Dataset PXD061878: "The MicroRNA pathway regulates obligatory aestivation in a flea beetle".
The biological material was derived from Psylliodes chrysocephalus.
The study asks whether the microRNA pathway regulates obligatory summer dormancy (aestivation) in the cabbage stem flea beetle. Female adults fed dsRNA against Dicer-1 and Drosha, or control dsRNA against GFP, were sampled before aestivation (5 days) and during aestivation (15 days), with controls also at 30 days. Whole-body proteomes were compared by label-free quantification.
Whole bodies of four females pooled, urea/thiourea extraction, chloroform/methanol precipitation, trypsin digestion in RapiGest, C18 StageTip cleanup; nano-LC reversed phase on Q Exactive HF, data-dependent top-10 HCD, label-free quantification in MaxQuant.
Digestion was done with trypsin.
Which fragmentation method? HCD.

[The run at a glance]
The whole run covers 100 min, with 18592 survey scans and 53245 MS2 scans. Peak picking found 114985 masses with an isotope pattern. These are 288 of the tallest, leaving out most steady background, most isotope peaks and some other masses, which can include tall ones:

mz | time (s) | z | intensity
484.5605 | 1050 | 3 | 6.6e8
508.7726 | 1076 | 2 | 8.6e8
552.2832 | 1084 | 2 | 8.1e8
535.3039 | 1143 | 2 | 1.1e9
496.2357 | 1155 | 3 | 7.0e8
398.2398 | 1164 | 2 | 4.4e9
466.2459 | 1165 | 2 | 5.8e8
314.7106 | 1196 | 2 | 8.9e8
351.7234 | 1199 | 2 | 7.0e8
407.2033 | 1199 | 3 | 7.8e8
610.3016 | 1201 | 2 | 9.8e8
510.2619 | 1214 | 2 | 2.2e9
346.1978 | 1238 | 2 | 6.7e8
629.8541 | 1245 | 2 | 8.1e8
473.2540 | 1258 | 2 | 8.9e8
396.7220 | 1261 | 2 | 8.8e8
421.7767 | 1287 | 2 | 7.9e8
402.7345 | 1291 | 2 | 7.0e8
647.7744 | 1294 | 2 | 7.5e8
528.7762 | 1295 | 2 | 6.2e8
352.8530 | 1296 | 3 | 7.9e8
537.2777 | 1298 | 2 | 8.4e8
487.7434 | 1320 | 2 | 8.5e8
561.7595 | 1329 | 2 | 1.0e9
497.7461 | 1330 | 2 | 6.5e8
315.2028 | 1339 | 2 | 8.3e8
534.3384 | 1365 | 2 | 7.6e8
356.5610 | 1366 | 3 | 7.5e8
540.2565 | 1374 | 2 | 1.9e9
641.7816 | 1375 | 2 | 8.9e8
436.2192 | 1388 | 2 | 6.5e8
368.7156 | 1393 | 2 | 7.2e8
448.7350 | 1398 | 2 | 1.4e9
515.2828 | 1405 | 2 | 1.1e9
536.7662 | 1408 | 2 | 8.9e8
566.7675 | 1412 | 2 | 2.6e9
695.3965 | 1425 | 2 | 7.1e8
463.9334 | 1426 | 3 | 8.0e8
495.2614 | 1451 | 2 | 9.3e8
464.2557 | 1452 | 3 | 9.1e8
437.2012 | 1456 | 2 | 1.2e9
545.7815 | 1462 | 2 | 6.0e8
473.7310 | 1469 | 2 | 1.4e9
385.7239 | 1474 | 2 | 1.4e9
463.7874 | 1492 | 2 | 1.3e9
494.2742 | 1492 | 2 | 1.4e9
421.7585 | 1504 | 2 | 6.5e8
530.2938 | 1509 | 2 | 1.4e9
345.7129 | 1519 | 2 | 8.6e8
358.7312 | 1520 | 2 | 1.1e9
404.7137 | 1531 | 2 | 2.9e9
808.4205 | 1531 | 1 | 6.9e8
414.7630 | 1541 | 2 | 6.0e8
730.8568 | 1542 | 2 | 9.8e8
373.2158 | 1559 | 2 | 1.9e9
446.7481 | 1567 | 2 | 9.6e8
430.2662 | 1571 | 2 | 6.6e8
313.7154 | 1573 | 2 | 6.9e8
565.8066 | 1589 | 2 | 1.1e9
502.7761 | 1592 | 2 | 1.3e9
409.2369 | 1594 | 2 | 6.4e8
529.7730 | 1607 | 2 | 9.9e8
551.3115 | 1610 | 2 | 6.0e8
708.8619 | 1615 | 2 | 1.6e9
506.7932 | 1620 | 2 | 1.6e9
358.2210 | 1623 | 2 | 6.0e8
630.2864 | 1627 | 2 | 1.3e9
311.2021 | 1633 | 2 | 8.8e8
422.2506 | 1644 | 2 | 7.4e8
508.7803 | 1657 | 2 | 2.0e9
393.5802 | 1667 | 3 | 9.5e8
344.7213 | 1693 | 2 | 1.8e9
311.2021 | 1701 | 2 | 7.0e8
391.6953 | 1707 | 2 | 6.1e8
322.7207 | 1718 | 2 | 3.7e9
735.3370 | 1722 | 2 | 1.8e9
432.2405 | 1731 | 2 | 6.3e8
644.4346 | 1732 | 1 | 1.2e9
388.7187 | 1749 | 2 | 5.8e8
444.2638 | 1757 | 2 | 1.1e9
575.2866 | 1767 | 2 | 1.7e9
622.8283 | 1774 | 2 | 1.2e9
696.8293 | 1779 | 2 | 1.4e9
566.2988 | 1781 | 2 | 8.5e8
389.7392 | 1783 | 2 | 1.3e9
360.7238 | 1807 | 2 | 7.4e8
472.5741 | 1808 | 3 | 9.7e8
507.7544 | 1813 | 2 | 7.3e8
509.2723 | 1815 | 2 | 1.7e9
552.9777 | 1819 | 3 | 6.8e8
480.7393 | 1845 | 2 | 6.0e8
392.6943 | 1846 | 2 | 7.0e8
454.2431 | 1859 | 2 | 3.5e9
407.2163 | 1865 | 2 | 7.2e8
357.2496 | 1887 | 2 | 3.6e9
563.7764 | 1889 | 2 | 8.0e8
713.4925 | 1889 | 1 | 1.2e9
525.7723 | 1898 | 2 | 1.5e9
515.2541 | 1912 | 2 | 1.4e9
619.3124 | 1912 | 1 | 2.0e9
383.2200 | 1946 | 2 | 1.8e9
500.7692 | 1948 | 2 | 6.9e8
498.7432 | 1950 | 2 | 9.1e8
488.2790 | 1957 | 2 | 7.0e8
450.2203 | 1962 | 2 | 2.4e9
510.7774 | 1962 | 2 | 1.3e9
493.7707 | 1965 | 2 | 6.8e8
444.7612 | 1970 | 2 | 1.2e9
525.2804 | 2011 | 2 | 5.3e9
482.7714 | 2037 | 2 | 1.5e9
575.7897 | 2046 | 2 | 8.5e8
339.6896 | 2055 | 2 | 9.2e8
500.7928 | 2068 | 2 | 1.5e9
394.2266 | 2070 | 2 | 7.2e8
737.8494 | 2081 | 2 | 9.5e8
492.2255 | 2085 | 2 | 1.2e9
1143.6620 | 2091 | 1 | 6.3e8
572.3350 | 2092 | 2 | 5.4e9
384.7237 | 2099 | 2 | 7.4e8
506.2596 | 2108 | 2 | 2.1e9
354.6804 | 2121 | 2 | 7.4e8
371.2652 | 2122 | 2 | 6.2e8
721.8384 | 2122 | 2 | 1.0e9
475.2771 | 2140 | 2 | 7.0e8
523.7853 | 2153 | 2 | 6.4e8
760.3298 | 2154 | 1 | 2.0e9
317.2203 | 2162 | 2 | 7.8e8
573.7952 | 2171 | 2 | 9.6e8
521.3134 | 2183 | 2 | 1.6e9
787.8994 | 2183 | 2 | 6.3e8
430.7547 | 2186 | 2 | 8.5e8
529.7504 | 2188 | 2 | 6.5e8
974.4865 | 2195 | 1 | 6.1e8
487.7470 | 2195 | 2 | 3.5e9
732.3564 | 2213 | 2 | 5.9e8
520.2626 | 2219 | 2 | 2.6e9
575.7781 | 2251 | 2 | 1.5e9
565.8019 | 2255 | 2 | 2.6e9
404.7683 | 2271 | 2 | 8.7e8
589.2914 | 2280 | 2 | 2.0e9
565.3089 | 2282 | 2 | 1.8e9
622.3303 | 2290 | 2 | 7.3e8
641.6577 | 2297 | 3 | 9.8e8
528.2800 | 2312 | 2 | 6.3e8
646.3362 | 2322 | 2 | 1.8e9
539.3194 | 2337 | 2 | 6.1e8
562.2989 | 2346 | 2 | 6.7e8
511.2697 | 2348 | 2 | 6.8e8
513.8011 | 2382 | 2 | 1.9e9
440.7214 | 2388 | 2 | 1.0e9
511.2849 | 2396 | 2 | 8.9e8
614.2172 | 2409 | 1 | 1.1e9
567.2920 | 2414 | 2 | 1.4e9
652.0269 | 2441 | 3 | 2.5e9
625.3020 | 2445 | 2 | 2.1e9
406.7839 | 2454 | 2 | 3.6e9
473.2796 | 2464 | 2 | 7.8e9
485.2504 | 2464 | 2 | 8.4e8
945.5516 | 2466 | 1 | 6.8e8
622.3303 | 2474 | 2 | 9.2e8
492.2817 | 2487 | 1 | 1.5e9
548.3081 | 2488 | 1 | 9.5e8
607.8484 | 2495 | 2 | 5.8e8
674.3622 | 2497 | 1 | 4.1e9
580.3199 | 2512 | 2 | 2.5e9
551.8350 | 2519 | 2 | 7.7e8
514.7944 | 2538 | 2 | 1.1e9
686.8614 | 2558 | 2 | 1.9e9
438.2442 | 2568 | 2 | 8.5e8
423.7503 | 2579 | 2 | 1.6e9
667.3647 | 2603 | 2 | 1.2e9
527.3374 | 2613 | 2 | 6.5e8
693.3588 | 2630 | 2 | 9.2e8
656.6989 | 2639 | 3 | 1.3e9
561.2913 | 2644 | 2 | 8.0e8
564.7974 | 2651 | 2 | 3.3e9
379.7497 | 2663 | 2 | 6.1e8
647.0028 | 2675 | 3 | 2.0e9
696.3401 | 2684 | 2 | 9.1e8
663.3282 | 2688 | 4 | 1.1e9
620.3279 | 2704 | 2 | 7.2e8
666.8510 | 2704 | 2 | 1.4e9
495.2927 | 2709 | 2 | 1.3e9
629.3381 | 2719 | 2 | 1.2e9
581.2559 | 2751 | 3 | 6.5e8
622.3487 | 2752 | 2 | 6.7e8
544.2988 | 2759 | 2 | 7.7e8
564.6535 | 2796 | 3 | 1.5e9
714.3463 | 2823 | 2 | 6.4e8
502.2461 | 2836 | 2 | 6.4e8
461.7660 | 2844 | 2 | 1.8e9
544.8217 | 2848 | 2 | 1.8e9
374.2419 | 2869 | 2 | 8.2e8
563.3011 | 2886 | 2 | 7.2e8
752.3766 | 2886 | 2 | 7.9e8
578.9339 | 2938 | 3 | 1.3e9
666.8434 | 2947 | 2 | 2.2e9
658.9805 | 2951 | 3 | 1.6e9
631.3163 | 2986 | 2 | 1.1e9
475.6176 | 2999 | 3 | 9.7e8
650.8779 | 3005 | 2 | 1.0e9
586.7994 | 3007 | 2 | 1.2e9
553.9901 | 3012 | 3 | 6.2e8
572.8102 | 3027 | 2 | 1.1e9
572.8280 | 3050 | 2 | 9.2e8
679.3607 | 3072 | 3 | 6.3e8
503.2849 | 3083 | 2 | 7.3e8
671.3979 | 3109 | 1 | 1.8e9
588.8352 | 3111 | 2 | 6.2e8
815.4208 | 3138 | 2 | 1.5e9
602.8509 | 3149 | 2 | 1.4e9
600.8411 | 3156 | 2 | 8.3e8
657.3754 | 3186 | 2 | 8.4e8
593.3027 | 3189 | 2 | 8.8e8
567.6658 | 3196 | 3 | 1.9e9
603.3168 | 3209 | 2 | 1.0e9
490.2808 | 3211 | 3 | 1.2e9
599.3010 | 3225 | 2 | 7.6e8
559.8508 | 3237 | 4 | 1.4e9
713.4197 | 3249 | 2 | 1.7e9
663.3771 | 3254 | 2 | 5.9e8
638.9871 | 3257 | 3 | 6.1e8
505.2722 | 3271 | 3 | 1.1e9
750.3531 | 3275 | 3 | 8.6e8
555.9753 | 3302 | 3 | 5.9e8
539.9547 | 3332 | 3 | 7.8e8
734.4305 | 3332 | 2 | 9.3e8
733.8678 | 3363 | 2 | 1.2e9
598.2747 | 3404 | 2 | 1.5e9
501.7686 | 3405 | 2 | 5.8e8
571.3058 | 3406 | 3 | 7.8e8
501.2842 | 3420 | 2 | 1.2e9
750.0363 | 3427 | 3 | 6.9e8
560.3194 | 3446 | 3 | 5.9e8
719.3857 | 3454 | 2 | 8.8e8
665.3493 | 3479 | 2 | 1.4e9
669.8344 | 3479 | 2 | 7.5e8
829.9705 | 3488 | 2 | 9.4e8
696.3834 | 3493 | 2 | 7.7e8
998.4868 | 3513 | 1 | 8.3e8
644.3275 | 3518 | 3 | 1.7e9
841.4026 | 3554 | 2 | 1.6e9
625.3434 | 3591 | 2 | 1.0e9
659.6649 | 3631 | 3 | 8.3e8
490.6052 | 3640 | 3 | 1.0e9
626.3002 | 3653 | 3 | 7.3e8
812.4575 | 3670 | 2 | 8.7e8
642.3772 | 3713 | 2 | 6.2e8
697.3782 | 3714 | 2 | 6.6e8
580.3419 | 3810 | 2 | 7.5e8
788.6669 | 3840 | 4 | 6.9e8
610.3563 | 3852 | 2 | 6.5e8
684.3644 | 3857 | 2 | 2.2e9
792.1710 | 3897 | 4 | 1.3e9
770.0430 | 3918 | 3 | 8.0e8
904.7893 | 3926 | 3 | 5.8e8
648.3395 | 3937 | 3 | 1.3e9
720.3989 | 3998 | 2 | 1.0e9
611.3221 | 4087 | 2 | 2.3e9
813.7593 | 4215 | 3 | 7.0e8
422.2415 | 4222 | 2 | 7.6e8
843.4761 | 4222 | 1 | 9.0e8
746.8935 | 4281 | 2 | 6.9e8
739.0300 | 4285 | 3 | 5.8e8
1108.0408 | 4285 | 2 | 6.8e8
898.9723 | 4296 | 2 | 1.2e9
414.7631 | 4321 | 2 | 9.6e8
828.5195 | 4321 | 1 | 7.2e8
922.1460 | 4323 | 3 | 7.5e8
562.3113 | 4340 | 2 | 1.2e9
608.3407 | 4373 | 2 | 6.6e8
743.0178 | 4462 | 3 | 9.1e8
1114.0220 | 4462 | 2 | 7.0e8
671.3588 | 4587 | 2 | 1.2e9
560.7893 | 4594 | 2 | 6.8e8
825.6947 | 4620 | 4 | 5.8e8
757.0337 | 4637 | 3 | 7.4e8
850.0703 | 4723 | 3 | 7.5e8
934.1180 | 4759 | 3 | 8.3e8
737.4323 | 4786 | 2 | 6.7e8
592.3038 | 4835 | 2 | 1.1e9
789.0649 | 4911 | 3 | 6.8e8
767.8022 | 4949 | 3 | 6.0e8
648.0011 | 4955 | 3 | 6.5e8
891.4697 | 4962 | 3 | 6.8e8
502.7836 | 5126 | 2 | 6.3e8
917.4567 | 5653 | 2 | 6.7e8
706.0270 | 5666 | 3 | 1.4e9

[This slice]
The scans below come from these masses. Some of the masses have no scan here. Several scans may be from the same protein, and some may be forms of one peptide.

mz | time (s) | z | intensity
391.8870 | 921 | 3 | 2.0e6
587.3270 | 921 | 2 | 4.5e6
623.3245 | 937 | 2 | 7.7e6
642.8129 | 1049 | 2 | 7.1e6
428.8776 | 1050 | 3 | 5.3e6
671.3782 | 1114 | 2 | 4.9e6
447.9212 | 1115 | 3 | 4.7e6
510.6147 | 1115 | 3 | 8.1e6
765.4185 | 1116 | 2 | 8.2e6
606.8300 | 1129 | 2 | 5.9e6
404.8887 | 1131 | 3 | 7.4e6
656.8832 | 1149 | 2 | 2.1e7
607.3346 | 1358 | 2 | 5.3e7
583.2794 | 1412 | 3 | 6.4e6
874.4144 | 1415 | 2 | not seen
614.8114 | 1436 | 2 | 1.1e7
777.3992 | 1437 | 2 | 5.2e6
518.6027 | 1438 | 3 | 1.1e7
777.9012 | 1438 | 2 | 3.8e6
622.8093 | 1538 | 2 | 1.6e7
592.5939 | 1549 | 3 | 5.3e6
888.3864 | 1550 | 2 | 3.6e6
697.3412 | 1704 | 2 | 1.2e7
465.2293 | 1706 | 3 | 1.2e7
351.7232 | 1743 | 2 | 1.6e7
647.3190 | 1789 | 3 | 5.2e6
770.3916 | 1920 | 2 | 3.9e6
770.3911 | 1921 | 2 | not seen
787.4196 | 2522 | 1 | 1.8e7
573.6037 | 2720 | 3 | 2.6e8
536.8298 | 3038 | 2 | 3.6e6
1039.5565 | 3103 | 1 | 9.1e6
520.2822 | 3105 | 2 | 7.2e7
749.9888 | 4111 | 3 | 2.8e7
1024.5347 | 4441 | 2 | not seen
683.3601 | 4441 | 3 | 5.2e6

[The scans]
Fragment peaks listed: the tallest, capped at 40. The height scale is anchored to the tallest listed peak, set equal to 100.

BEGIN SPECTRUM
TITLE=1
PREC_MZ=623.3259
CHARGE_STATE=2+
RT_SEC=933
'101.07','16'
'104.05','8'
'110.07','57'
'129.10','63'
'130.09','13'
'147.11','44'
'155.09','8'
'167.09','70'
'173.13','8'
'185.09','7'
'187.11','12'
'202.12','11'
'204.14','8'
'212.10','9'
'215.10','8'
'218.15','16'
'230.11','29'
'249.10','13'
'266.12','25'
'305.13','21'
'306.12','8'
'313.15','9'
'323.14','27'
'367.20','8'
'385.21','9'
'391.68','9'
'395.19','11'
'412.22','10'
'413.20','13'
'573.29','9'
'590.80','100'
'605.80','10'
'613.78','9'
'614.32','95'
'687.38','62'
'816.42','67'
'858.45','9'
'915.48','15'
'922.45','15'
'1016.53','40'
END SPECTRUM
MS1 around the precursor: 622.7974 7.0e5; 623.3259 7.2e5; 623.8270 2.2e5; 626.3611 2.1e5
Labelled peaks: 147.11 y1, 218.15 y2, 687.38 y7, 816.42 y8, 915.48 y9, 1016.53 y10, 230.11 b2, 129.10 y1-H2O, 130.09 y1-NH3, 212.10 b2-H2O, 313.15 b3-H2O, 412.22 b4-H2O, 413.20 b4-NH3, 101.07 a1, 202.12 a2, 614.32 prec-H2O++
Candidate peptides: {"QTTVEGAQNVAK": "99%"}
Protein: Uncharacterized protein (PSYICH_LOCUS7382, A0A9P0GE83)

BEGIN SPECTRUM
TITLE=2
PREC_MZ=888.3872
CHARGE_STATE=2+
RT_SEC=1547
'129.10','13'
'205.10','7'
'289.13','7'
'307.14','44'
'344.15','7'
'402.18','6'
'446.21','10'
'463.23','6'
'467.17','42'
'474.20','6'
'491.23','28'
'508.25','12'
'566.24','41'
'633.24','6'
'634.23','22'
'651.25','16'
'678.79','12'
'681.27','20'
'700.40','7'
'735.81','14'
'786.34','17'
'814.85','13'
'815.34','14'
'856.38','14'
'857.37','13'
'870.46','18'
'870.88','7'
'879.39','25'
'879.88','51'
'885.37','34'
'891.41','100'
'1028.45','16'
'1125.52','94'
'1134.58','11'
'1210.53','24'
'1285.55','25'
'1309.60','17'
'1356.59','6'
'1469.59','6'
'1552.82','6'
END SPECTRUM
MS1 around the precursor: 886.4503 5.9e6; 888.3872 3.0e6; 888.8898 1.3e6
Labelled peaks: 307.14 y2, 467.17 y3, 566.24 y4, 681.27 y5, 891.41 y7, 446.21 y7++, 1028.45 y8, 1125.52 y9, 1285.55 y10, 1356.59 y11, 678.79 y11++, 735.81 y12++, 786.34 y13++, 814.85 y14++, 205.10 b2, 491.23 b5, 651.25 b6, 885.37 b8, 1210.53 b11, 1309.60 b12, 815.34 b14++, 129.10 y1-H2O, 289.13 y2-H2O, 402.18 b4-H2O, 474.20 b5-NH3, 633.24 b6-H2O, 634.23 b6-NH3, 463.23 a5, 857.37 a8, 879.39 prec-H2O++, 879.88 prec-NH3++
Candidate peptides: {"FGTNAC[Carbamidomethyl]PHPLDVC[Carbamidomethyl]C[Carbamidomethyl]K": "99%"}
Protein: Phenoloxidase-activating factor 2 (PSYICH_LOCUS8961, A0A9P0GCY6)

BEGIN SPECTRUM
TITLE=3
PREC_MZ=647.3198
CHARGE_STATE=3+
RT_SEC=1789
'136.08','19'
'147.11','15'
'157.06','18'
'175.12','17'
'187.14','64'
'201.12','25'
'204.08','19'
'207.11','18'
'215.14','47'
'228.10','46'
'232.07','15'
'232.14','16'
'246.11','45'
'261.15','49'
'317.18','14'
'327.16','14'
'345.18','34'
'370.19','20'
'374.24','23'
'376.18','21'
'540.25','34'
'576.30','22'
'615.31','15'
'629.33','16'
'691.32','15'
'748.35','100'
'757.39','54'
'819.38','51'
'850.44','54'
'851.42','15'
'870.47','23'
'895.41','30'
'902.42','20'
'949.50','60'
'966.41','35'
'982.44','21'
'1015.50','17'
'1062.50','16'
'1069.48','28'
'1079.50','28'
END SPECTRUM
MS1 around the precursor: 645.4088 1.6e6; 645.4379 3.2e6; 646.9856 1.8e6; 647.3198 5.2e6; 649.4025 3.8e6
Labelled peaks: 147.11 y1, 261.15 y2, 376.18 y3, 576.30 y5, 691.32 y6, 748.35 y7, 895.41 y8, 982.44 y9, 1069.48 y10, 757.39 b7, 870.47 b8, 370.19 b7-H2O++, 345.18 SGLS internal
Candidate peptides: {"KQEVQSGLSSFGDSIDNK picked at isotope +1": "99%"}
Protein: Uncharacterized protein (PSYICH_LOCUS7382, A0A9P0GE83)

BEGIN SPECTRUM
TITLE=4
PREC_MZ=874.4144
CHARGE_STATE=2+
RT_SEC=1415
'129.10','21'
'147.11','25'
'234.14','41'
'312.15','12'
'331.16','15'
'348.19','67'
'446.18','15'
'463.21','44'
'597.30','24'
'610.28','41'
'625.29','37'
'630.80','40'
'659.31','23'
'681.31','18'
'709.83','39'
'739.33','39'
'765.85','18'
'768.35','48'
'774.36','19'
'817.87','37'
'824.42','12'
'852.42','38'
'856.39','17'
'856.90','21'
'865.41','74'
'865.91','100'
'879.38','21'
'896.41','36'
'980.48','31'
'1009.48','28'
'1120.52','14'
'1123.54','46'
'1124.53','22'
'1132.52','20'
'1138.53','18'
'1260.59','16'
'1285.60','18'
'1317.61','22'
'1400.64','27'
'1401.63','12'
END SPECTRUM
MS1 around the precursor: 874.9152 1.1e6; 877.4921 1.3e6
Labelled peaks: 147.11 y1, 234.14 y2, 348.19 y3, 463.21 y4, 610.28 y5, 681.31 y6, 768.35 y7, 896.41 y8, 1009.48 y9, 1123.54 y10, 1260.59 y11, 630.80 y11++, 1317.61 y12, 659.31 y12++, 709.83 y13++, 774.36 y14++, 817.87 y15++, 625.29 b6, 739.33 b7, 852.42 b8, 980.48 b9, 1400.64 b13, 129.10 y1-H2O, 331.16 y3-NH3, 446.18 y4-NH3, 879.38 y8-NH3, 1401.63 y13-NH3, 765.85 y14-NH3++, 312.15 b3-H2O, 824.42 a8, 865.41 prec-H2O++, 865.91 prec-NH3++
Candidate peptides: {"LSETGHNIQSAFDNSK": "99%"}
Protein: Uncharacterized protein (PSYICH_LOCUS7382, A0A9P0GE83)

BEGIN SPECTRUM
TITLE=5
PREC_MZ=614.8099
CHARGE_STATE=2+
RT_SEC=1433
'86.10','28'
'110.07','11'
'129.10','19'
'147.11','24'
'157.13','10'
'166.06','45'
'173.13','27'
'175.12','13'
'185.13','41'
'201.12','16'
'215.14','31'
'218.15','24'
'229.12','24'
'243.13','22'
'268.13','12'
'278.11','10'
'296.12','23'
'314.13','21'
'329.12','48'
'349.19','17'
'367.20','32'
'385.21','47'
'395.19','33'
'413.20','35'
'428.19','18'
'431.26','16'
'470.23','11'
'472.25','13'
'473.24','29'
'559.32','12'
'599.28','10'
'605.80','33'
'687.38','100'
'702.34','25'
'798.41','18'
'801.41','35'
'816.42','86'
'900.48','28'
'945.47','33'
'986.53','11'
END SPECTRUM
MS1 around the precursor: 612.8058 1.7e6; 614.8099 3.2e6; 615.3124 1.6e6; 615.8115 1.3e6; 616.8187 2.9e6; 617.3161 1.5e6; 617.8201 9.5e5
Relative to scan 1, this peptide measures about 17.03 Da lighter. Shared peaks include scan 1's y1, y2, y7 and y8.
Labelled peaks: 147.11 y1, 218.15 y2, 431.26 y4, 559.32 y5, 687.38 y7, 816.42 y8, 314.13 b3, 413.20 b4, 129.10 y1-H2O, 201.12 y2-NH3, 798.41 y8-H2O, 296.12 b3-H2O, 395.19 b4-H2O, 385.21 a4, 229.12 VE internal
Candidate peptides: {"[Gln->pyro-Glu]-QTTVEGAQNVAK": "99%"}
Protein: Uncharacterized protein (PSYICH_LOCUS7382, A0A9P0GE83)

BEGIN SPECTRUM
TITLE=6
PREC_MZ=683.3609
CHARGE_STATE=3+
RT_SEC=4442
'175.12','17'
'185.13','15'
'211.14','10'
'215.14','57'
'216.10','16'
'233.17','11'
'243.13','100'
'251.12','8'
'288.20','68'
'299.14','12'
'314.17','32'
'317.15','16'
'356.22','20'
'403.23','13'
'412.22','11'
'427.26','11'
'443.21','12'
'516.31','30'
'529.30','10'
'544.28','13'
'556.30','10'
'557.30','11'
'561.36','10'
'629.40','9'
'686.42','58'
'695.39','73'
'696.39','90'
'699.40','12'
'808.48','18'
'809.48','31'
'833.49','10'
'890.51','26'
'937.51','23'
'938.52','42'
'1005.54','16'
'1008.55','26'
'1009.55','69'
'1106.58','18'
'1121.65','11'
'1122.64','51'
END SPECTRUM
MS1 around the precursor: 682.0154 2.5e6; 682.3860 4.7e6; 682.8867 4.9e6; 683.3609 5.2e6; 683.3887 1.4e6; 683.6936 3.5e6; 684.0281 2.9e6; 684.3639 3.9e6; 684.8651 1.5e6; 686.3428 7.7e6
Labelled peaks: 175.12 y1, 288.20 y2, 403.23 y3, 516.31 y4, 629.40 y5, 686.42 y6, 833.49 y7, 890.51 y8, 1005.54 y9, 1106.58 y10, 216.10 b2, 317.15 b3, 529.30 b5, 299.14 b3-H2O, 412.22 b4-H2O
Candidate peptides: {"TNTIVQEGVTDGFGIIDIR": "99%"}
Protein: Phenoloxidase-activating factor 2 (PSYICH_LOCUS8961, A0A9P0GCY6)
Probably co-isolated: LEIAEIPYFIR, 2+, precursor 682.39. Ions: 243.13 b2, 356.22 b3, 427.26 b4, 556.30 b5, 695.39 y5, 808.48 y6, 937.51 y7, 1008.55 y8

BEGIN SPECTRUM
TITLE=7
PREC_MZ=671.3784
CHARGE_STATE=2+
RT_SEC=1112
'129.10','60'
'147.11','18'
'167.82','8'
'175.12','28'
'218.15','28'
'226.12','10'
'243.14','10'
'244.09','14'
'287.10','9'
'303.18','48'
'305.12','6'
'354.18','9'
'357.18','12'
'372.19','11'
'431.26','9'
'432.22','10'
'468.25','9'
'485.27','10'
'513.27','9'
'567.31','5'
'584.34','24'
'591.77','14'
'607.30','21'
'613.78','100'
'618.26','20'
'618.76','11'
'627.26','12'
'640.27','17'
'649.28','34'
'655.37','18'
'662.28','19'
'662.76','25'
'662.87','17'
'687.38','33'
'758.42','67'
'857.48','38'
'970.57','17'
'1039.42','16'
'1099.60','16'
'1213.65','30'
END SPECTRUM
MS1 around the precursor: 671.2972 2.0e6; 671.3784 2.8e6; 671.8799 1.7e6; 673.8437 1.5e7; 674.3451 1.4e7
Labelled peaks: 147.11 y1, 218.15 y2, 431.26 y4, 687.38 y7, 758.42 y8, 857.48 y9, 970.57 y10, 1099.60 y11, 1213.65 y12, 243.14 b2, 372.19 b3, 485.27 b4, 584.34 b5, 655.37 b6, 513.27 b10++, 129.10 y1-H2O, 226.12 b2-NH3, 354.18 b3-H2O, 468.25 b4-NH3, 567.31 b5-NH3, 662.87 prec-NH3++, 244.09 NE internal, 357.18 NEL internal
Candidate peptides: {"KNELVAGAQNVAK": "99%"}
Protein: Uncharacterized protein (PSYICH_LOCUS7382, A0A9P0GE83)

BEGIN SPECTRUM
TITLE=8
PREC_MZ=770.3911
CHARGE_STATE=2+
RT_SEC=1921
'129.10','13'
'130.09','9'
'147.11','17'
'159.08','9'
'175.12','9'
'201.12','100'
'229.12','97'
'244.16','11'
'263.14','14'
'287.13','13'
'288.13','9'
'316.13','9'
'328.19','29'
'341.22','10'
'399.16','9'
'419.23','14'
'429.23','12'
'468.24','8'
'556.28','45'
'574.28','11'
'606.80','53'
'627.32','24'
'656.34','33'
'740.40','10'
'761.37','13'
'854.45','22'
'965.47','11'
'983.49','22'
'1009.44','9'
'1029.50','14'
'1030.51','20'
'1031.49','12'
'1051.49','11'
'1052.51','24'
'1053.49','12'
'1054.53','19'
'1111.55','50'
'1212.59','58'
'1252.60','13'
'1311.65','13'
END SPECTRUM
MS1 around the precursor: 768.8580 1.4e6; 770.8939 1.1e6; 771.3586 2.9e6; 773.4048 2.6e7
Labelled peaks: 147.11 y1, 419.23 y4, 556.28 y5, 627.32 y6, 740.40 y7, 854.45 y8, 983.49 y9, 1054.53 y10, 1111.55 y11, 1212.59 y12, 606.80 y12++, 1311.65 y13, 656.34 y13++, 229.12 b2, 328.19 b3, 429.23 b4, 129.10 y1-H2O, 130.09 y1-NH3, 468.24 b5-H2O, 201.12 a2, 159.08 TG internal
Candidate peptides: {"DIVTGAENLAHNSAK": "98%"}
Protein: Uncharacterized protein (PSYICH_LOCUS7382, A0A9P0GE83)

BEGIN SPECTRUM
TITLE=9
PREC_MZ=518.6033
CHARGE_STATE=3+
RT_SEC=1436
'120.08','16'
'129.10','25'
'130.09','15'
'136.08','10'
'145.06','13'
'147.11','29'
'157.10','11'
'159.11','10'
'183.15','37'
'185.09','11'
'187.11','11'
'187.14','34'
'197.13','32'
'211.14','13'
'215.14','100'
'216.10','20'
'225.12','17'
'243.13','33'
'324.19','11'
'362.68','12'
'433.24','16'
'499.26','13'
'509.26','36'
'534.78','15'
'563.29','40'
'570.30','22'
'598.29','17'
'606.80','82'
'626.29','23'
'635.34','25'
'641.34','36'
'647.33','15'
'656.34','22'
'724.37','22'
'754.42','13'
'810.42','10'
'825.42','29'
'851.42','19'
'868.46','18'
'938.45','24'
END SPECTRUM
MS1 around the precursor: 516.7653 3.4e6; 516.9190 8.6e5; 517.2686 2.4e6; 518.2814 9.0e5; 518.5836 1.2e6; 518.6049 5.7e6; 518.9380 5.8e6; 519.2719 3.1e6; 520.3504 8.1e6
Labelled peaks: 147.11 y1, 433.24 y4, 570.30 y5, 641.34 y6, 754.42 y7, 868.46 y8, 499.26 y9++, 534.78 y10++, 563.29 y11++, 606.80 y12++, 656.34 y13++, 243.13 b2, 129.10 y1-H2O, 130.09 y1-NH3, 598.29 y12-NH3++, 647.33 y13-H2O++, 225.12 b2-H2O, 324.19 b3-H2O, 215.14 a2, 145.06 SG internal, 159.11 VS-CO internal, 187.11 VS internal, 216.10 NT internal
Candidate peptides: {"ELVSGAENLAHNTAK": "99%"}
Protein: Uncharacterized protein (PSYICH_LOCUS7382, A0A9P0GE83)

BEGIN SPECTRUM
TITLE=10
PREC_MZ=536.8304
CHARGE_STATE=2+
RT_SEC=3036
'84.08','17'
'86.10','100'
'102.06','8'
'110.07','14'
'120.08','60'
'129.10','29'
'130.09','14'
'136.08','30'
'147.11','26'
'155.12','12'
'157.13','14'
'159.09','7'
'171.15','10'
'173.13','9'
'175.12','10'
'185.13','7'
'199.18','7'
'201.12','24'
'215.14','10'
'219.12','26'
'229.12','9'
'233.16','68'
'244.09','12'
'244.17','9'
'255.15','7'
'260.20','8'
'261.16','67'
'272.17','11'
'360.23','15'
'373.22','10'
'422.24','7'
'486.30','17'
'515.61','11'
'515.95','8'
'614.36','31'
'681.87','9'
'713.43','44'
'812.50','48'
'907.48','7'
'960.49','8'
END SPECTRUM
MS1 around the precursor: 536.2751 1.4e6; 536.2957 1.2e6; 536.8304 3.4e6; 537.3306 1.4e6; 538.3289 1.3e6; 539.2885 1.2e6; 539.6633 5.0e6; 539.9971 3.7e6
Labelled peaks: 175.12 y1, 272.17 y2, 373.22 y3, 486.30 y4, 614.36 y5, 713.43 y6, 812.50 y7, 261.16 b2, 360.23 b3, 255.15 y2-NH3, 233.16 a2, 215.14 LT internal, 86.10 L/I immonium, 120.08 F immonium
Candidate peptides: {"FLVVQLTPR": "99%"}
Protein: 26S proteasome non-ATPase regulatory subunit 9 (PSYICH_LOCUS3885, A0A9P0CKW9)

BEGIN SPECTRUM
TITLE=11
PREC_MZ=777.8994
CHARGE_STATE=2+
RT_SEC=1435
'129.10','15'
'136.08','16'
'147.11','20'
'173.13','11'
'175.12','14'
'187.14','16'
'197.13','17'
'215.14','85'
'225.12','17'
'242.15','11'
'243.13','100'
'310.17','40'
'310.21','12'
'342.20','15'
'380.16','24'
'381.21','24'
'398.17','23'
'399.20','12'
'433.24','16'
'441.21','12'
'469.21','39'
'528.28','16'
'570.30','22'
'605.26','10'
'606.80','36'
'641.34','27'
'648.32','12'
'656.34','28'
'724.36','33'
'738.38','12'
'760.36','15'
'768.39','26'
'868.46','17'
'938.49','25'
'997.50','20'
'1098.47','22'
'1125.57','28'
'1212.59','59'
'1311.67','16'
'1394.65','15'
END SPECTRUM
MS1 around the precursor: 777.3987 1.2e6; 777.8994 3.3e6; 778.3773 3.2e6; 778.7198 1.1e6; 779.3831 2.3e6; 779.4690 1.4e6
Labelled peaks: 147.11 y1, 433.24 y4, 570.30 y5, 641.34 y6, 868.46 y8, 997.50 y9, 1125.57 y11, 1212.59 y12, 606.80 y12++, 1311.67 y13, 656.34 y13++, 243.13 b2, 342.20 b3, 129.10 y1-H2O, 225.12 b2-H2O, 215.14 a2, 768.39 prec-H2O++
Candidate peptides: {"ELVSGAENLAHNTAK picked at isotope +1": "99%"}
Protein: Uncharacterized protein (PSYICH_LOCUS7382, A0A9P0GE83)

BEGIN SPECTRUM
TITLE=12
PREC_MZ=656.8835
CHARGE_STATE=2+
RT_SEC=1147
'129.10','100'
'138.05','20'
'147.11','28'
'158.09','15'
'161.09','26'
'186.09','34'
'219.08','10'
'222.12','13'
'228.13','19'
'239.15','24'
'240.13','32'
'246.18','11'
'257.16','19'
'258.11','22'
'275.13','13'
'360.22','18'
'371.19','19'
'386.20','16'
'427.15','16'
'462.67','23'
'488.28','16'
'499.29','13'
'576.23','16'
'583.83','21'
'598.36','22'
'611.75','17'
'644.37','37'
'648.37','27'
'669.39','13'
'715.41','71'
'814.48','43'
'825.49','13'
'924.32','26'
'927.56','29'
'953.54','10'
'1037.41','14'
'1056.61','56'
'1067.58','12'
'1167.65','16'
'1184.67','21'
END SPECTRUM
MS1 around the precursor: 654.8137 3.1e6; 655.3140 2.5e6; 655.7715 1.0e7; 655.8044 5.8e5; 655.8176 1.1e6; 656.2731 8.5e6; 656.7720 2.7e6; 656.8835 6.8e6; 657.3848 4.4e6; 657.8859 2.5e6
Labelled peaks: 147.11 y1, 246.18 y2, 360.22 y3, 488.28 y4, 644.37 y6, 715.41 y7, 814.48 y8, 927.56 y9, 1056.61 y10, 1184.67 y11, 257.16 b2, 386.20 b3, 499.29 b4, 598.36 b5, 669.39 b6, 825.49 b8, 953.54 b9, 1067.58 b10, 583.83 b11++, 129.10 y1-H2O, 239.15 b2-H2O, 240.13 b2-NH3, 648.37 prec-NH3++, 228.13 VQ internal, 258.11 QE internal, 371.19 QEL internal
Candidate peptides: {"KQELVAGVQNVK": "99%"}
Protein: Uncharacterized protein (PSYICH_LOCUS7382, A0A9P0GE83)

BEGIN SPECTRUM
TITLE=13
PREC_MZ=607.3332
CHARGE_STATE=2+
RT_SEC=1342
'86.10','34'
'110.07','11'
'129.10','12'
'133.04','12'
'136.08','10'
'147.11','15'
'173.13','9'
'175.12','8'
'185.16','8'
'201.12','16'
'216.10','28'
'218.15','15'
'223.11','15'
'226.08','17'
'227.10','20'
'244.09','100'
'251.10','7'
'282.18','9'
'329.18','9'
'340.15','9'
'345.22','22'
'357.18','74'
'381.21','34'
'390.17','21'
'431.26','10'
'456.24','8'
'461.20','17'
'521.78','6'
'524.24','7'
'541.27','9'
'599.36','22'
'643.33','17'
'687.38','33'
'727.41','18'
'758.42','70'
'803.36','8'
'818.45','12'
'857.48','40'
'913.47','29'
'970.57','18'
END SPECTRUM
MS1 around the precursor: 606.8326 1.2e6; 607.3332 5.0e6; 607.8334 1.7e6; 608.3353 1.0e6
Relative to scan 7, this peptide measures about 128.09 Da lighter. The peaks in common include that scan's y1, y2, y4, y7, y8, y9 and y10. Moved by the same mass: that scan's b3 to 244.09 (b2 here), b4 to 357.18 (b3 here), b5 to 456.24 (b4 here).
Labelled peaks: 147.11 y1, 218.15 y2, 431.26 y4, 687.38 y7, 758.42 y8, 857.48 y9, 970.57 y10, 244.09 b2, 357.18 b3, 456.24 b4, 129.10 y1-H2O, 201.12 y2-NH3, 226.08 b2-H2O, 340.15 b3-NH3, 216.10 a2, 329.18 a3, 86.10 L/I immonium
Candidate peptides: {"NELVAGAQNVAK": "99%"}
Protein: Uncharacterized protein (PSYICH_LOCUS7382, A0A9P0GE83)

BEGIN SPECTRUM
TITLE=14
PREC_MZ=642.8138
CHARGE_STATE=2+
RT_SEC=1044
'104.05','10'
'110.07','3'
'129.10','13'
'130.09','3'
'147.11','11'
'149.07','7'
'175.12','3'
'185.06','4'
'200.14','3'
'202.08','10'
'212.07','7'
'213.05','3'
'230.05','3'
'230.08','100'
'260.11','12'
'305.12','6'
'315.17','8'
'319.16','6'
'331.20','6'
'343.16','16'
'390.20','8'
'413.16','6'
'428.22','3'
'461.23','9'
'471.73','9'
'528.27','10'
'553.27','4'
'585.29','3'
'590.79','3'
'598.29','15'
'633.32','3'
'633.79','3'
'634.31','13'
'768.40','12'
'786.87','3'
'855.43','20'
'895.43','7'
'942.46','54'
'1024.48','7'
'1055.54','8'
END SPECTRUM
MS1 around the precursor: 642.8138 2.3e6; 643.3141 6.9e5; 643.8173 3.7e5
Labelled peaks: 147.11 y1, 319.16 y3, 390.20 y4, 461.23 y5, 598.29 y6, 768.40 y8, 855.43 y9, 428.22 y9++, 942.46 y10, 471.73 y10++, 1055.54 y11, 528.27 y11++, 585.29 y12++, 230.08 b2, 343.16 b3, 895.43 b9, 129.10 y1-H2O, 130.09 y1-NH3, 212.07 b2-H2O, 213.05 b2-NH3, 413.16 b4-NH3, 202.08 a2, 315.17 a3, 110.07 H immonium
Candidate peptides: {"DNISSGLHAAGDK": "99%"}
Protein: Uncharacterized protein (PSYICH_LOCUS7382, A0A9P0GE83)

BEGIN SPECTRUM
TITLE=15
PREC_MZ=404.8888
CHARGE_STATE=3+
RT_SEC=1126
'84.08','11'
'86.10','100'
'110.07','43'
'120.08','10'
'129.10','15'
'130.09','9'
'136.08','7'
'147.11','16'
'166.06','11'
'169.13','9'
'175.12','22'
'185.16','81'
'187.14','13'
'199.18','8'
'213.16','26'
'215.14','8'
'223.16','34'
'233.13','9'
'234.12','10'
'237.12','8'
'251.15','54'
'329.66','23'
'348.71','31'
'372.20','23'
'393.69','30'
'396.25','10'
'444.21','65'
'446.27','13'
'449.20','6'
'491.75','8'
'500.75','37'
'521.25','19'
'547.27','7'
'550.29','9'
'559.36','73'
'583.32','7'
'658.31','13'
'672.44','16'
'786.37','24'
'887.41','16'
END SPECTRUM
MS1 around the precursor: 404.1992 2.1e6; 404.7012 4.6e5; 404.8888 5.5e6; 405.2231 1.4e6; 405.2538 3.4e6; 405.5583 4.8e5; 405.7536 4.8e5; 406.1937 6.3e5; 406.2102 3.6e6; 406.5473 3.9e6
Labelled peaks: 175.12 y1, 521.25 y4, 658.31 y5, 329.66 y5++, 786.37 y7, 393.69 y7++, 887.41 y8, 444.21 y8++, 500.75 y9++, 550.29 y10++, 213.16 b2, 491.75 y9-H2O++, 185.16 a2, 187.14 LT-CO internal, 215.14 LT internal, 86.10 L/I immonium, 110.07 H immonium
Candidate peptides: {"IVLTGAHC[Carbamidomethyl]VSR": "99%"}
Protein: Phenoloxidase-activating factor 2 (PSYICH_LOCUS8961, A0A9P0GCY6)

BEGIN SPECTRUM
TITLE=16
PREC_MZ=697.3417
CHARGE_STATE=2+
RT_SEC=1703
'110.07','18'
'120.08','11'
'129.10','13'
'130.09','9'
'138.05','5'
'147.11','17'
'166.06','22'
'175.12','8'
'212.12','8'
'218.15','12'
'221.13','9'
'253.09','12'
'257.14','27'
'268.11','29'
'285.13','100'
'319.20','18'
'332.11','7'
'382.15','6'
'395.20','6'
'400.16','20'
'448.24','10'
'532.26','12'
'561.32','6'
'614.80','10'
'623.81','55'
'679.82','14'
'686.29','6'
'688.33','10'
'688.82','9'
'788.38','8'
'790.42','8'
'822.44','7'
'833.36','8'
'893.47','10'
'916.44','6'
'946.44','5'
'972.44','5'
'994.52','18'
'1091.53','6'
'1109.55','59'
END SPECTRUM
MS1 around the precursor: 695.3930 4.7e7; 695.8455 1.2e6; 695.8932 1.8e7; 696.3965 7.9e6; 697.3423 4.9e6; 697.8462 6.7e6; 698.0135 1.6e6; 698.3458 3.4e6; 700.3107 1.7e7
Labelled peaks: 147.11 y1, 218.15 y2, 319.20 y3, 448.24 y4, 561.32 y5, 822.44 y7, 893.47 y8, 994.52 y9, 1109.55 y10, 623.81 y11++, 285.13 b2, 400.16 b3, 686.29 b6, 833.36 b7, 946.44 b8, 129.10 y1-H2O, 130.09 y1-NH3, 1091.53 y10-H2O, 614.80 y11-H2O++, 382.15 b3-H2O, 257.14 a2, 688.33 prec-H2O++, 688.82 prec-NH3++, 253.09 HD internal, 110.07 H immonium, 120.08 F immonium
Candidate peptides: {"FHDTANFLETAK": "99%"}
Protein: Uncharacterized protein (PSYICH_LOCUS7382, A0A9P0GE83)

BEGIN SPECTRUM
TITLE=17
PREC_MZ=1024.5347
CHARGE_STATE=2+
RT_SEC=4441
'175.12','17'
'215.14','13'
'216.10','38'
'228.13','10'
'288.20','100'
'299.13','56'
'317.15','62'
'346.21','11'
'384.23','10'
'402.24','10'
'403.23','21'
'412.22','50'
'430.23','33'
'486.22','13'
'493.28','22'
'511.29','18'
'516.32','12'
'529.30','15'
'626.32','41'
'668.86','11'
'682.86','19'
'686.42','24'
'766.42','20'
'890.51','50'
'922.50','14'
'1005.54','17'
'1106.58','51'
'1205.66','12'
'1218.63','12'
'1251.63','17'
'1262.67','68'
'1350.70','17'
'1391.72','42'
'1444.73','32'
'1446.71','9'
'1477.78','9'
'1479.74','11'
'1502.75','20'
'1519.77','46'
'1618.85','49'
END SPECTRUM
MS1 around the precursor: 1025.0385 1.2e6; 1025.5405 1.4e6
Same neutral mass as scan 6, at another charge and at about the same time. The peaks in common include scan 6's y1, y2, y3, y4, y6, y8, y9 and y10.
Labelled peaks: 175.12 y1, 288.20 y2, 403.23 y3, 516.32 y4, 686.42 y6, 890.51 y8, 1005.54 y9, 1106.58 y10, 1205.66 y11, 1262.67 y12, 1391.72 y13, 1519.77 y14, 1618.85 y15, 216.10 b2, 317.15 b3, 430.23 b4, 529.30 b5, 1502.75 y14-NH3, 299.13 b3-H2O, 412.22 b4-H2O, 511.29 b5-H2O, 215.14 TI internal, 228.13 VQ internal
Candidate peptides: {"TNTIVQEGVTDGFGIIDIR": "99%"}
Protein: Phenoloxidase-activating factor 2 (PSYICH_LOCUS8961, A0A9P0GCY6)

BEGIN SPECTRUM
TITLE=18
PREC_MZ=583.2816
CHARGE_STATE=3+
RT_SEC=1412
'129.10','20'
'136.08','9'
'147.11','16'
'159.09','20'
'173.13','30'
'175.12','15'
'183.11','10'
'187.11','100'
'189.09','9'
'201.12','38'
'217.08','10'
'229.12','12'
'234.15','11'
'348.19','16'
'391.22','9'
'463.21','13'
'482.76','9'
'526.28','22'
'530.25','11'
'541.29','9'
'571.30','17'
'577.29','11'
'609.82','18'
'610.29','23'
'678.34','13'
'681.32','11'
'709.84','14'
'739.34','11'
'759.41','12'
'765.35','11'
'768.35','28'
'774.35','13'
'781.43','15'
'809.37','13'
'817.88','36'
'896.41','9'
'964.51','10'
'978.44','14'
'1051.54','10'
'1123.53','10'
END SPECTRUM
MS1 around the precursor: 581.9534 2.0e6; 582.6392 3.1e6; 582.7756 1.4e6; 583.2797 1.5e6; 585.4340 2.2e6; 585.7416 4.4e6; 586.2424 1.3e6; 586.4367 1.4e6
Same neutral mass as scan 4, in a different charge state and at about the same time. The peaks in common include that scan's y5, y6, y7, y8, y10, y13++, y14++ and y15++.
Labelled peaks: 147.11 y1, 234.15 y2, 348.19 y3, 463.21 y4, 610.29 y5, 681.32 y6, 768.35 y7, 896.41 y8, 1123.53 y10, 709.84 y13++, 774.35 y14++, 817.88 y15++, 201.12 b2, 739.34 b7, 129.10 y1-H2O, 765.35 y14-H2O++, 809.37 y15-NH3++, 183.11 b2-H2O, 173.13 a2, 189.09 SE-CO internal, 217.08 SE internal
Candidate peptides: {"LSETGHNIQSAFDNSK": "99%"}
Protein: Uncharacterized protein (PSYICH_LOCUS7382, A0A9P0GE83)

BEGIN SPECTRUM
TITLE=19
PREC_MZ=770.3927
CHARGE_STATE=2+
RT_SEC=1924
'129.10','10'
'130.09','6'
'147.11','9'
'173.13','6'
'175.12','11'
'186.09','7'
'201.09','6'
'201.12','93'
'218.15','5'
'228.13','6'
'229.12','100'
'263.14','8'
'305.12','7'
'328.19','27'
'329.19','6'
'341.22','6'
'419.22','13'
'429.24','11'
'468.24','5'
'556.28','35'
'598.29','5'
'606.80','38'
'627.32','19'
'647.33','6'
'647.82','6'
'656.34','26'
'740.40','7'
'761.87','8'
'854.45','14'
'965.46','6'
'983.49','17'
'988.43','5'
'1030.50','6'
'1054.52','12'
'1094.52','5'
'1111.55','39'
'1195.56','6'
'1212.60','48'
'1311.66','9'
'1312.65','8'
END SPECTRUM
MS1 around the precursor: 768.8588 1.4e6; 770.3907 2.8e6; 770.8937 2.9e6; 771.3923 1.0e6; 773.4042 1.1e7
The same precursor as scan 8 and at about the same time. Recurring here: scan 8's y8, y9, y10, y11, y12, y12++, y13 and y13++.
Labelled peaks: 147.11 y1, 218.15 y2, 419.22 y4, 556.28 y5, 627.32 y6, 740.40 y7, 854.45 y8, 983.49 y9, 1054.52 y10, 1111.55 y11, 1212.60 y12, 606.80 y12++, 1311.66 y13, 656.34 y13++, 229.12 b2, 328.19 b3, 429.24 b4, 129.10 y1-H2O, 130.09 y1-NH3, 1094.52 y11-NH3, 1195.56 y12-NH3, 598.29 y12-NH3++, 647.33 y13-H2O++, 647.82 y13-NH3++, 468.24 b5-H2O, 201.12 a2, 761.87 prec-NH3++, 201.09 AE internal, 228.13 NL internal
Candidate peptides: {"DIVTGAENLAHNSAK": "98%"}
Protein: Uncharacterized protein (PSYICH_LOCUS7382, A0A9P0GE83)

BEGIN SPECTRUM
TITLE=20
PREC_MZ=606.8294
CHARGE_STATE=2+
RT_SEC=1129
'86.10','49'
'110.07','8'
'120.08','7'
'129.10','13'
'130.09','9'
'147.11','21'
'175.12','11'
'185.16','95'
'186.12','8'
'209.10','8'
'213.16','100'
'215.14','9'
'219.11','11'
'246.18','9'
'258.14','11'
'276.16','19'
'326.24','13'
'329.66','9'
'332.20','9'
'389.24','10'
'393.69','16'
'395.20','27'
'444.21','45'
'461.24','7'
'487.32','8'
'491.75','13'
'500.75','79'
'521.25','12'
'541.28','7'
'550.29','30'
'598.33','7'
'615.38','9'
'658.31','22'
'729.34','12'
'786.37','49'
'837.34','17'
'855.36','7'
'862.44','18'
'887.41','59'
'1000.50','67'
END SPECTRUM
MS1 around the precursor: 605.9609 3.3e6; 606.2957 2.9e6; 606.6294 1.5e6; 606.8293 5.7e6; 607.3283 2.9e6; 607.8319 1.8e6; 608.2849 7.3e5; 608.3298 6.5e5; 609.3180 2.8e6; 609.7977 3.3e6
Same neutral mass as scan 15, at another charge and at about the same time. Shared peaks include scan 15's y5, y5++, y7, y7++, y8, y8++, y9++ and y10++.
Labelled peaks: 175.12 y1, 521.25 y4, 658.31 y5, 329.66 y5++, 729.34 y6, 786.37 y7, 393.69 y7++, 887.41 y8, 444.21 y8++, 1000.50 y9, 500.75 y9++, 550.29 y10++, 213.16 b2, 326.24 b3, 491.75 y9-H2O++, 541.28 y10-H2O++, 185.16 a2, 209.10 AH internal, 215.14 LT internal, 86.10 L/I immonium, 110.07 H immonium
Candidate peptides: {"IVLTGAHC[Carbamidomethyl]VSR": "99%"}
Protein: Phenoloxidase-activating factor 2 (PSYICH_LOCUS8961, A0A9P0GCY6)

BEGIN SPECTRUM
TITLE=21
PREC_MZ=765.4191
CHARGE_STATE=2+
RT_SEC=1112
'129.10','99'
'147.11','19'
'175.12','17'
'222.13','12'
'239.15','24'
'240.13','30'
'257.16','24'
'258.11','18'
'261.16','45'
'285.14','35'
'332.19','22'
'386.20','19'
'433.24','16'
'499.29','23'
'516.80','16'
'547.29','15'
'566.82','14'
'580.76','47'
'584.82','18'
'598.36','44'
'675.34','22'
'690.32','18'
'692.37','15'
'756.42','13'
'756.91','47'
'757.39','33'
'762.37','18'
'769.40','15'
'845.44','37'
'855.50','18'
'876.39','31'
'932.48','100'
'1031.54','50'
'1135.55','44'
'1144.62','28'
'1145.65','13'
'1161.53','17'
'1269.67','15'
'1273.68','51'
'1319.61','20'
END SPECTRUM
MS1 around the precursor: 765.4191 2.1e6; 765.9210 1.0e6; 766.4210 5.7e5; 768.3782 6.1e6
Labelled peaks: 147.11 y1, 261.16 y2, 332.19 y3, 433.24 y4, 547.29 y5, 675.34 y6, 845.44 y8, 932.48 y9, 1031.54 y10, 1144.62 y11, 1273.68 y12, 257.16 b2, 386.20 b3, 499.29 b4, 598.36 b5, 855.50 b8, 1269.67 b12, 692.37 b13++, 129.10 y1-H2O, 239.15 b2-H2O, 240.13 b2-NH3, 756.42 prec-H2O++, 756.91 prec-NH3++, 258.11 QE internal
Candidate peptides: {"KQELVSGIQNTANK": "99%"}
Protein: Uncharacterized protein (PSYICH_LOCUS7382, A0A9P0GE83)

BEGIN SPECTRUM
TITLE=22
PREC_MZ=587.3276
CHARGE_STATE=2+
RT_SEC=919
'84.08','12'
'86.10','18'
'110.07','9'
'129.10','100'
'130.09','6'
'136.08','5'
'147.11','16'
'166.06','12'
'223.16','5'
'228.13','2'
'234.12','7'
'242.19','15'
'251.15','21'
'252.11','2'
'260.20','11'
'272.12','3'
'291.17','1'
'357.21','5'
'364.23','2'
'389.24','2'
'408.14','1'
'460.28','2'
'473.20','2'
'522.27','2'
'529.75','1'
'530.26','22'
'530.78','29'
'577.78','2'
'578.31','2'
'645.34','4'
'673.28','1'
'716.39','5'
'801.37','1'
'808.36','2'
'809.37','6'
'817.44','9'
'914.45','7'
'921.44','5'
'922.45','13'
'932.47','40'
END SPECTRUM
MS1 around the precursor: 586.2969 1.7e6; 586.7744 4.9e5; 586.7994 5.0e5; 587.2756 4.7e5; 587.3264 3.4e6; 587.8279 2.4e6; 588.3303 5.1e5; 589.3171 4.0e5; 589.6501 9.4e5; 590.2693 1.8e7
Labelled peaks: 147.11 y1, 260.20 y2, 389.24 y3, 460.28 y4, 716.39 y7, 817.44 y8, 932.47 y9, 530.78 y10++, 242.19 b2, 357.21 b3, 914.45 b9, 129.10 y1-H2O, 130.09 y1-NH3, 522.27 y10-NH3++, 272.12 AAE internal, 84.08 K-NH3 immonium, 86.10 L/I immonium
Candidate peptides: {"IKDTANAAEIK": "99%"}
Protein: Uncharacterized protein (PSYICH_LOCUS7382, A0A9P0GE83)
Probably co-isolated: IHLC[Carbamidomethyl]QTGAGSK, 2+, precursor 586.30. Ions: 251.15 b2, 291.17 y3, 364.23 b3, 808.36 y8, 921.44 y9

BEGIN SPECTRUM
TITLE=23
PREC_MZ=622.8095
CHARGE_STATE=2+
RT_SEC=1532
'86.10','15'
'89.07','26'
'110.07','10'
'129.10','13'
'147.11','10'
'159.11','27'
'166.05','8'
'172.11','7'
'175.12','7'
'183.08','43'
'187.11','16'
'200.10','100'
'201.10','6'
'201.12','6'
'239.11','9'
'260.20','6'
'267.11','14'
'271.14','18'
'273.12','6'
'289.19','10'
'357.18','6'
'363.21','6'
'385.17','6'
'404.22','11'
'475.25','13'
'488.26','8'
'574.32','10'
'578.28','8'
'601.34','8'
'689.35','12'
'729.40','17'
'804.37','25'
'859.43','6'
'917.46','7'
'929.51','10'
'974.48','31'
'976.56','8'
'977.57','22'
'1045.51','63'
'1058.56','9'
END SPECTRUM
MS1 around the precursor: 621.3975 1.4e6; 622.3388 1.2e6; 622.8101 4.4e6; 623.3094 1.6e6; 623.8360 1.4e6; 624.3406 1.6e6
Labelled peaks: 147.11 y1, 289.19 y3, 404.22 y4, 475.25 y5, 574.32 y6, 689.35 y7, 804.37 y8, 917.46 y9, 974.48 y10, 1045.51 y11, 200.10 b2, 271.14 b3, 129.10 y1-H2O, 201.12 y2-NH3, 578.28 y12-H2O++, 183.08 b2-NH3, 172.11 a2, 357.18 AGLD internal, 86.10 L/I immonium, 201.10 b2 isotope
Candidate peptides: {"AQAGLDDVADAAK": "99%"}
Protein: Uncharacterized protein (PSYICH_LOCUS7382, A0A9P0GE83)

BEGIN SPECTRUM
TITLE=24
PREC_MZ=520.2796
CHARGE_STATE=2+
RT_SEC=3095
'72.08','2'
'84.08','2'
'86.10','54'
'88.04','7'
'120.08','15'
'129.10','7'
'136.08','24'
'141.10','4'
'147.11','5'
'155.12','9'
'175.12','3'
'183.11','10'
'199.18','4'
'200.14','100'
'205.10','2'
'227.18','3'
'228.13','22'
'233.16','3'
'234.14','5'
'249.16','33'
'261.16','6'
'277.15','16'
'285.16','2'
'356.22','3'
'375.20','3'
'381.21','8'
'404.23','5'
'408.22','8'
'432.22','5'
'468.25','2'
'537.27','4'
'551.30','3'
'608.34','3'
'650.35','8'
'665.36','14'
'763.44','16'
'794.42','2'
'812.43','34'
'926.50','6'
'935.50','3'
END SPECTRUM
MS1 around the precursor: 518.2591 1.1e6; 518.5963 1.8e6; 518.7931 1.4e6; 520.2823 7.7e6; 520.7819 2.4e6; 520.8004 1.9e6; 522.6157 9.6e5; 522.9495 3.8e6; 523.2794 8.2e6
Labelled peaks: 147.11 y1, 234.14 y2, 381.21 y3, 608.34 y6, 665.36 y7, 812.43 y8, 228.13 b2, 375.20 b3, 432.22 b4, 129.10 y1-H2O, 794.42 y8-H2O, 200.14 a2, 404.23 a4, 205.10 FG internal, 285.16 GGGL internal, 84.08 K-NH3 immonium, 86.10 L/I immonium, 120.08 F immonium
Candidate peptides: {"NIFGGGLFSK": "90%"}
Protein: Uncharacterized protein (PSYICH_LOCUS7382, A0A9P0GE83)

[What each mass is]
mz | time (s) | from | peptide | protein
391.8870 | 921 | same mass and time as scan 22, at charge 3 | IKDTANAAEIK | Uncharacterized protein (A0A9P0GE83)
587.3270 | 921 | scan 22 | IKDTANAAEIK | Uncharacterized protein (A0A9P0GE83)
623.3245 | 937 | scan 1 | QTTVEGAQNVAK | Uncharacterized protein (A0A9P0GE83)
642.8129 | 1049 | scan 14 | DNISSGLHAAGDK | Uncharacterized protein (A0A9P0GE83)
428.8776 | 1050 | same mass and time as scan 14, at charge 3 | DNISSGLHAAGDK | Uncharacterized protein (A0A9P0GE83)
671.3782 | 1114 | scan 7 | KNELVAGAQNVAK | Uncharacterized protein (A0A9P0GE83)
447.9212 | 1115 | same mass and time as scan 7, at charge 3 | KNELVAGAQNVAK | Uncharacterized protein (A0A9P0GE83)
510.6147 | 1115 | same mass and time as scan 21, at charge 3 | KQELVSGIQNTANK | Uncharacterized protein (A0A9P0GE83)
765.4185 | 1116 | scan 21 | KQELVSGIQNTANK | Uncharacterized protein (A0A9P0GE83)
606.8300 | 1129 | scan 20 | IVLTGAHC[Carbamidomethyl]VSR | Phenoloxidase-activating factor 2 (A0A9P0GCY6)
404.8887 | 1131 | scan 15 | IVLTGAHC[Carbamidomethyl]VSR | Phenoloxidase-activating factor 2 (A0A9P0GCY6)
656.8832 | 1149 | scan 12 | KQELVAGVQNVK | Uncharacterized protein (A0A9P0GE83)
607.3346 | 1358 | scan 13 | NELVAGAQNVAK | Uncharacterized protein (A0A9P0GE83)
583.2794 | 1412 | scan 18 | LSETGHNIQSAFDNSK | Uncharacterized protein (A0A9P0GE83)
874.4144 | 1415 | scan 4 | LSETGHNIQSAFDNSK | Uncharacterized protein (A0A9P0GE83)
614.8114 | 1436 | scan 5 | [Gln->pyro-Glu]-QTTVEGAQNVAK | Uncharacterized protein (A0A9P0GE83)
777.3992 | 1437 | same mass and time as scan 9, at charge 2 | ELVSGAENLAHNTAK | Uncharacterized protein (A0A9P0GE83)
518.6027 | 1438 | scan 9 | ELVSGAENLAHNTAK | Uncharacterized protein (A0A9P0GE83)
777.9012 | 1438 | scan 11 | ELVSGAENLAHNTAK picked at isotope +1 | Uncharacterized protein (A0A9P0GE83)
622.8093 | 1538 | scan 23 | AQAGLDDVADAAK | Uncharacterized protein (A0A9P0GE83)
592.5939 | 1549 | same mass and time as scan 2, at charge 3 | FGTNAC[Carbamidomethyl]PHPLDVC[Carbamidomethyl]C[Carbamidomethyl]K | Phenoloxidase-activating factor 2 (A0A9P0GCY6)
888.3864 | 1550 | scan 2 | FGTNAC[Carbamidomethyl]PHPLDVC[Carbamidomethyl]C[Carbamidomethyl]K | Phenoloxidase-activating factor 2 (A0A9P0GCY6)
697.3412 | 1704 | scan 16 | FHDTANFLETAK | Uncharacterized protein (A0A9P0GE83)
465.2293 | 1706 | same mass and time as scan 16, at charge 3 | FHDTANFLETAK | Uncharacterized protein (A0A9P0GE83)
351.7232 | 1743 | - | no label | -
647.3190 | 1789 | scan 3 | KQEVQSGLSSFGDSIDNK picked at isotope +1 | Uncharacterized protein (A0A9P0GE83)
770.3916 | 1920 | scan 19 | DIVTGAENLAHNSAK | Uncharacterized protein (A0A9P0GE83)
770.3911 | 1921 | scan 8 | DIVTGAENLAHNSAK | Uncharacterized protein (A0A9P0GE83)
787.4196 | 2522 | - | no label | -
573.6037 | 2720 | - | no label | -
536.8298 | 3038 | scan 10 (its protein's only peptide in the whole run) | FLVVQLTPR | 26S proteasome non-ATPase regulatory subunit 9 (A0A9P0CKW9) (rests on one peptide)
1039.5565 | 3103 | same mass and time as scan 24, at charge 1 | NIFGGGLFSK | Uncharacterized protein (A0A9P0GE83)
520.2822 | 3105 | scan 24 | NIFGGGLFSK | Uncharacterized protein (A0A9P0GE83)
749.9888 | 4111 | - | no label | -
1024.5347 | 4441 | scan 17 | TNTIVQEGVTDGFGIIDIR | Phenoloxidase-activating factor 2 (A0A9P0GCY6)
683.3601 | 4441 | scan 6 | TNTIVQEGVTDGFGIIDIR | Phenoloxidase-activating factor 2 (A0A9P0GCY6)

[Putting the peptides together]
- Scans 1, 3, 4, 5, 7, 8, 9, 11, 12, 13, 14, 16, 18, 19, 21, 22, 23 and 24: 14 peptides of Uncharacterized protein (PSYICH_LOCUS7382, A0A9P0GE83). These scans cover residues 459-470, 624-635, 716-730, 856-866, 869-883, 918-931, 958-970, 1014-1042, 1053-1070, 1082-1093 and 1107-1129 of its 1130 residues.
- Scans 2, 6, 15, 17 and 20: 3 peptides of Phenoloxidase-activating factor 2 (PSYICH_LOCUS8961, A0A9P0GCY6). These scans cover residues 94-127 and 248-258 of its 467 residues.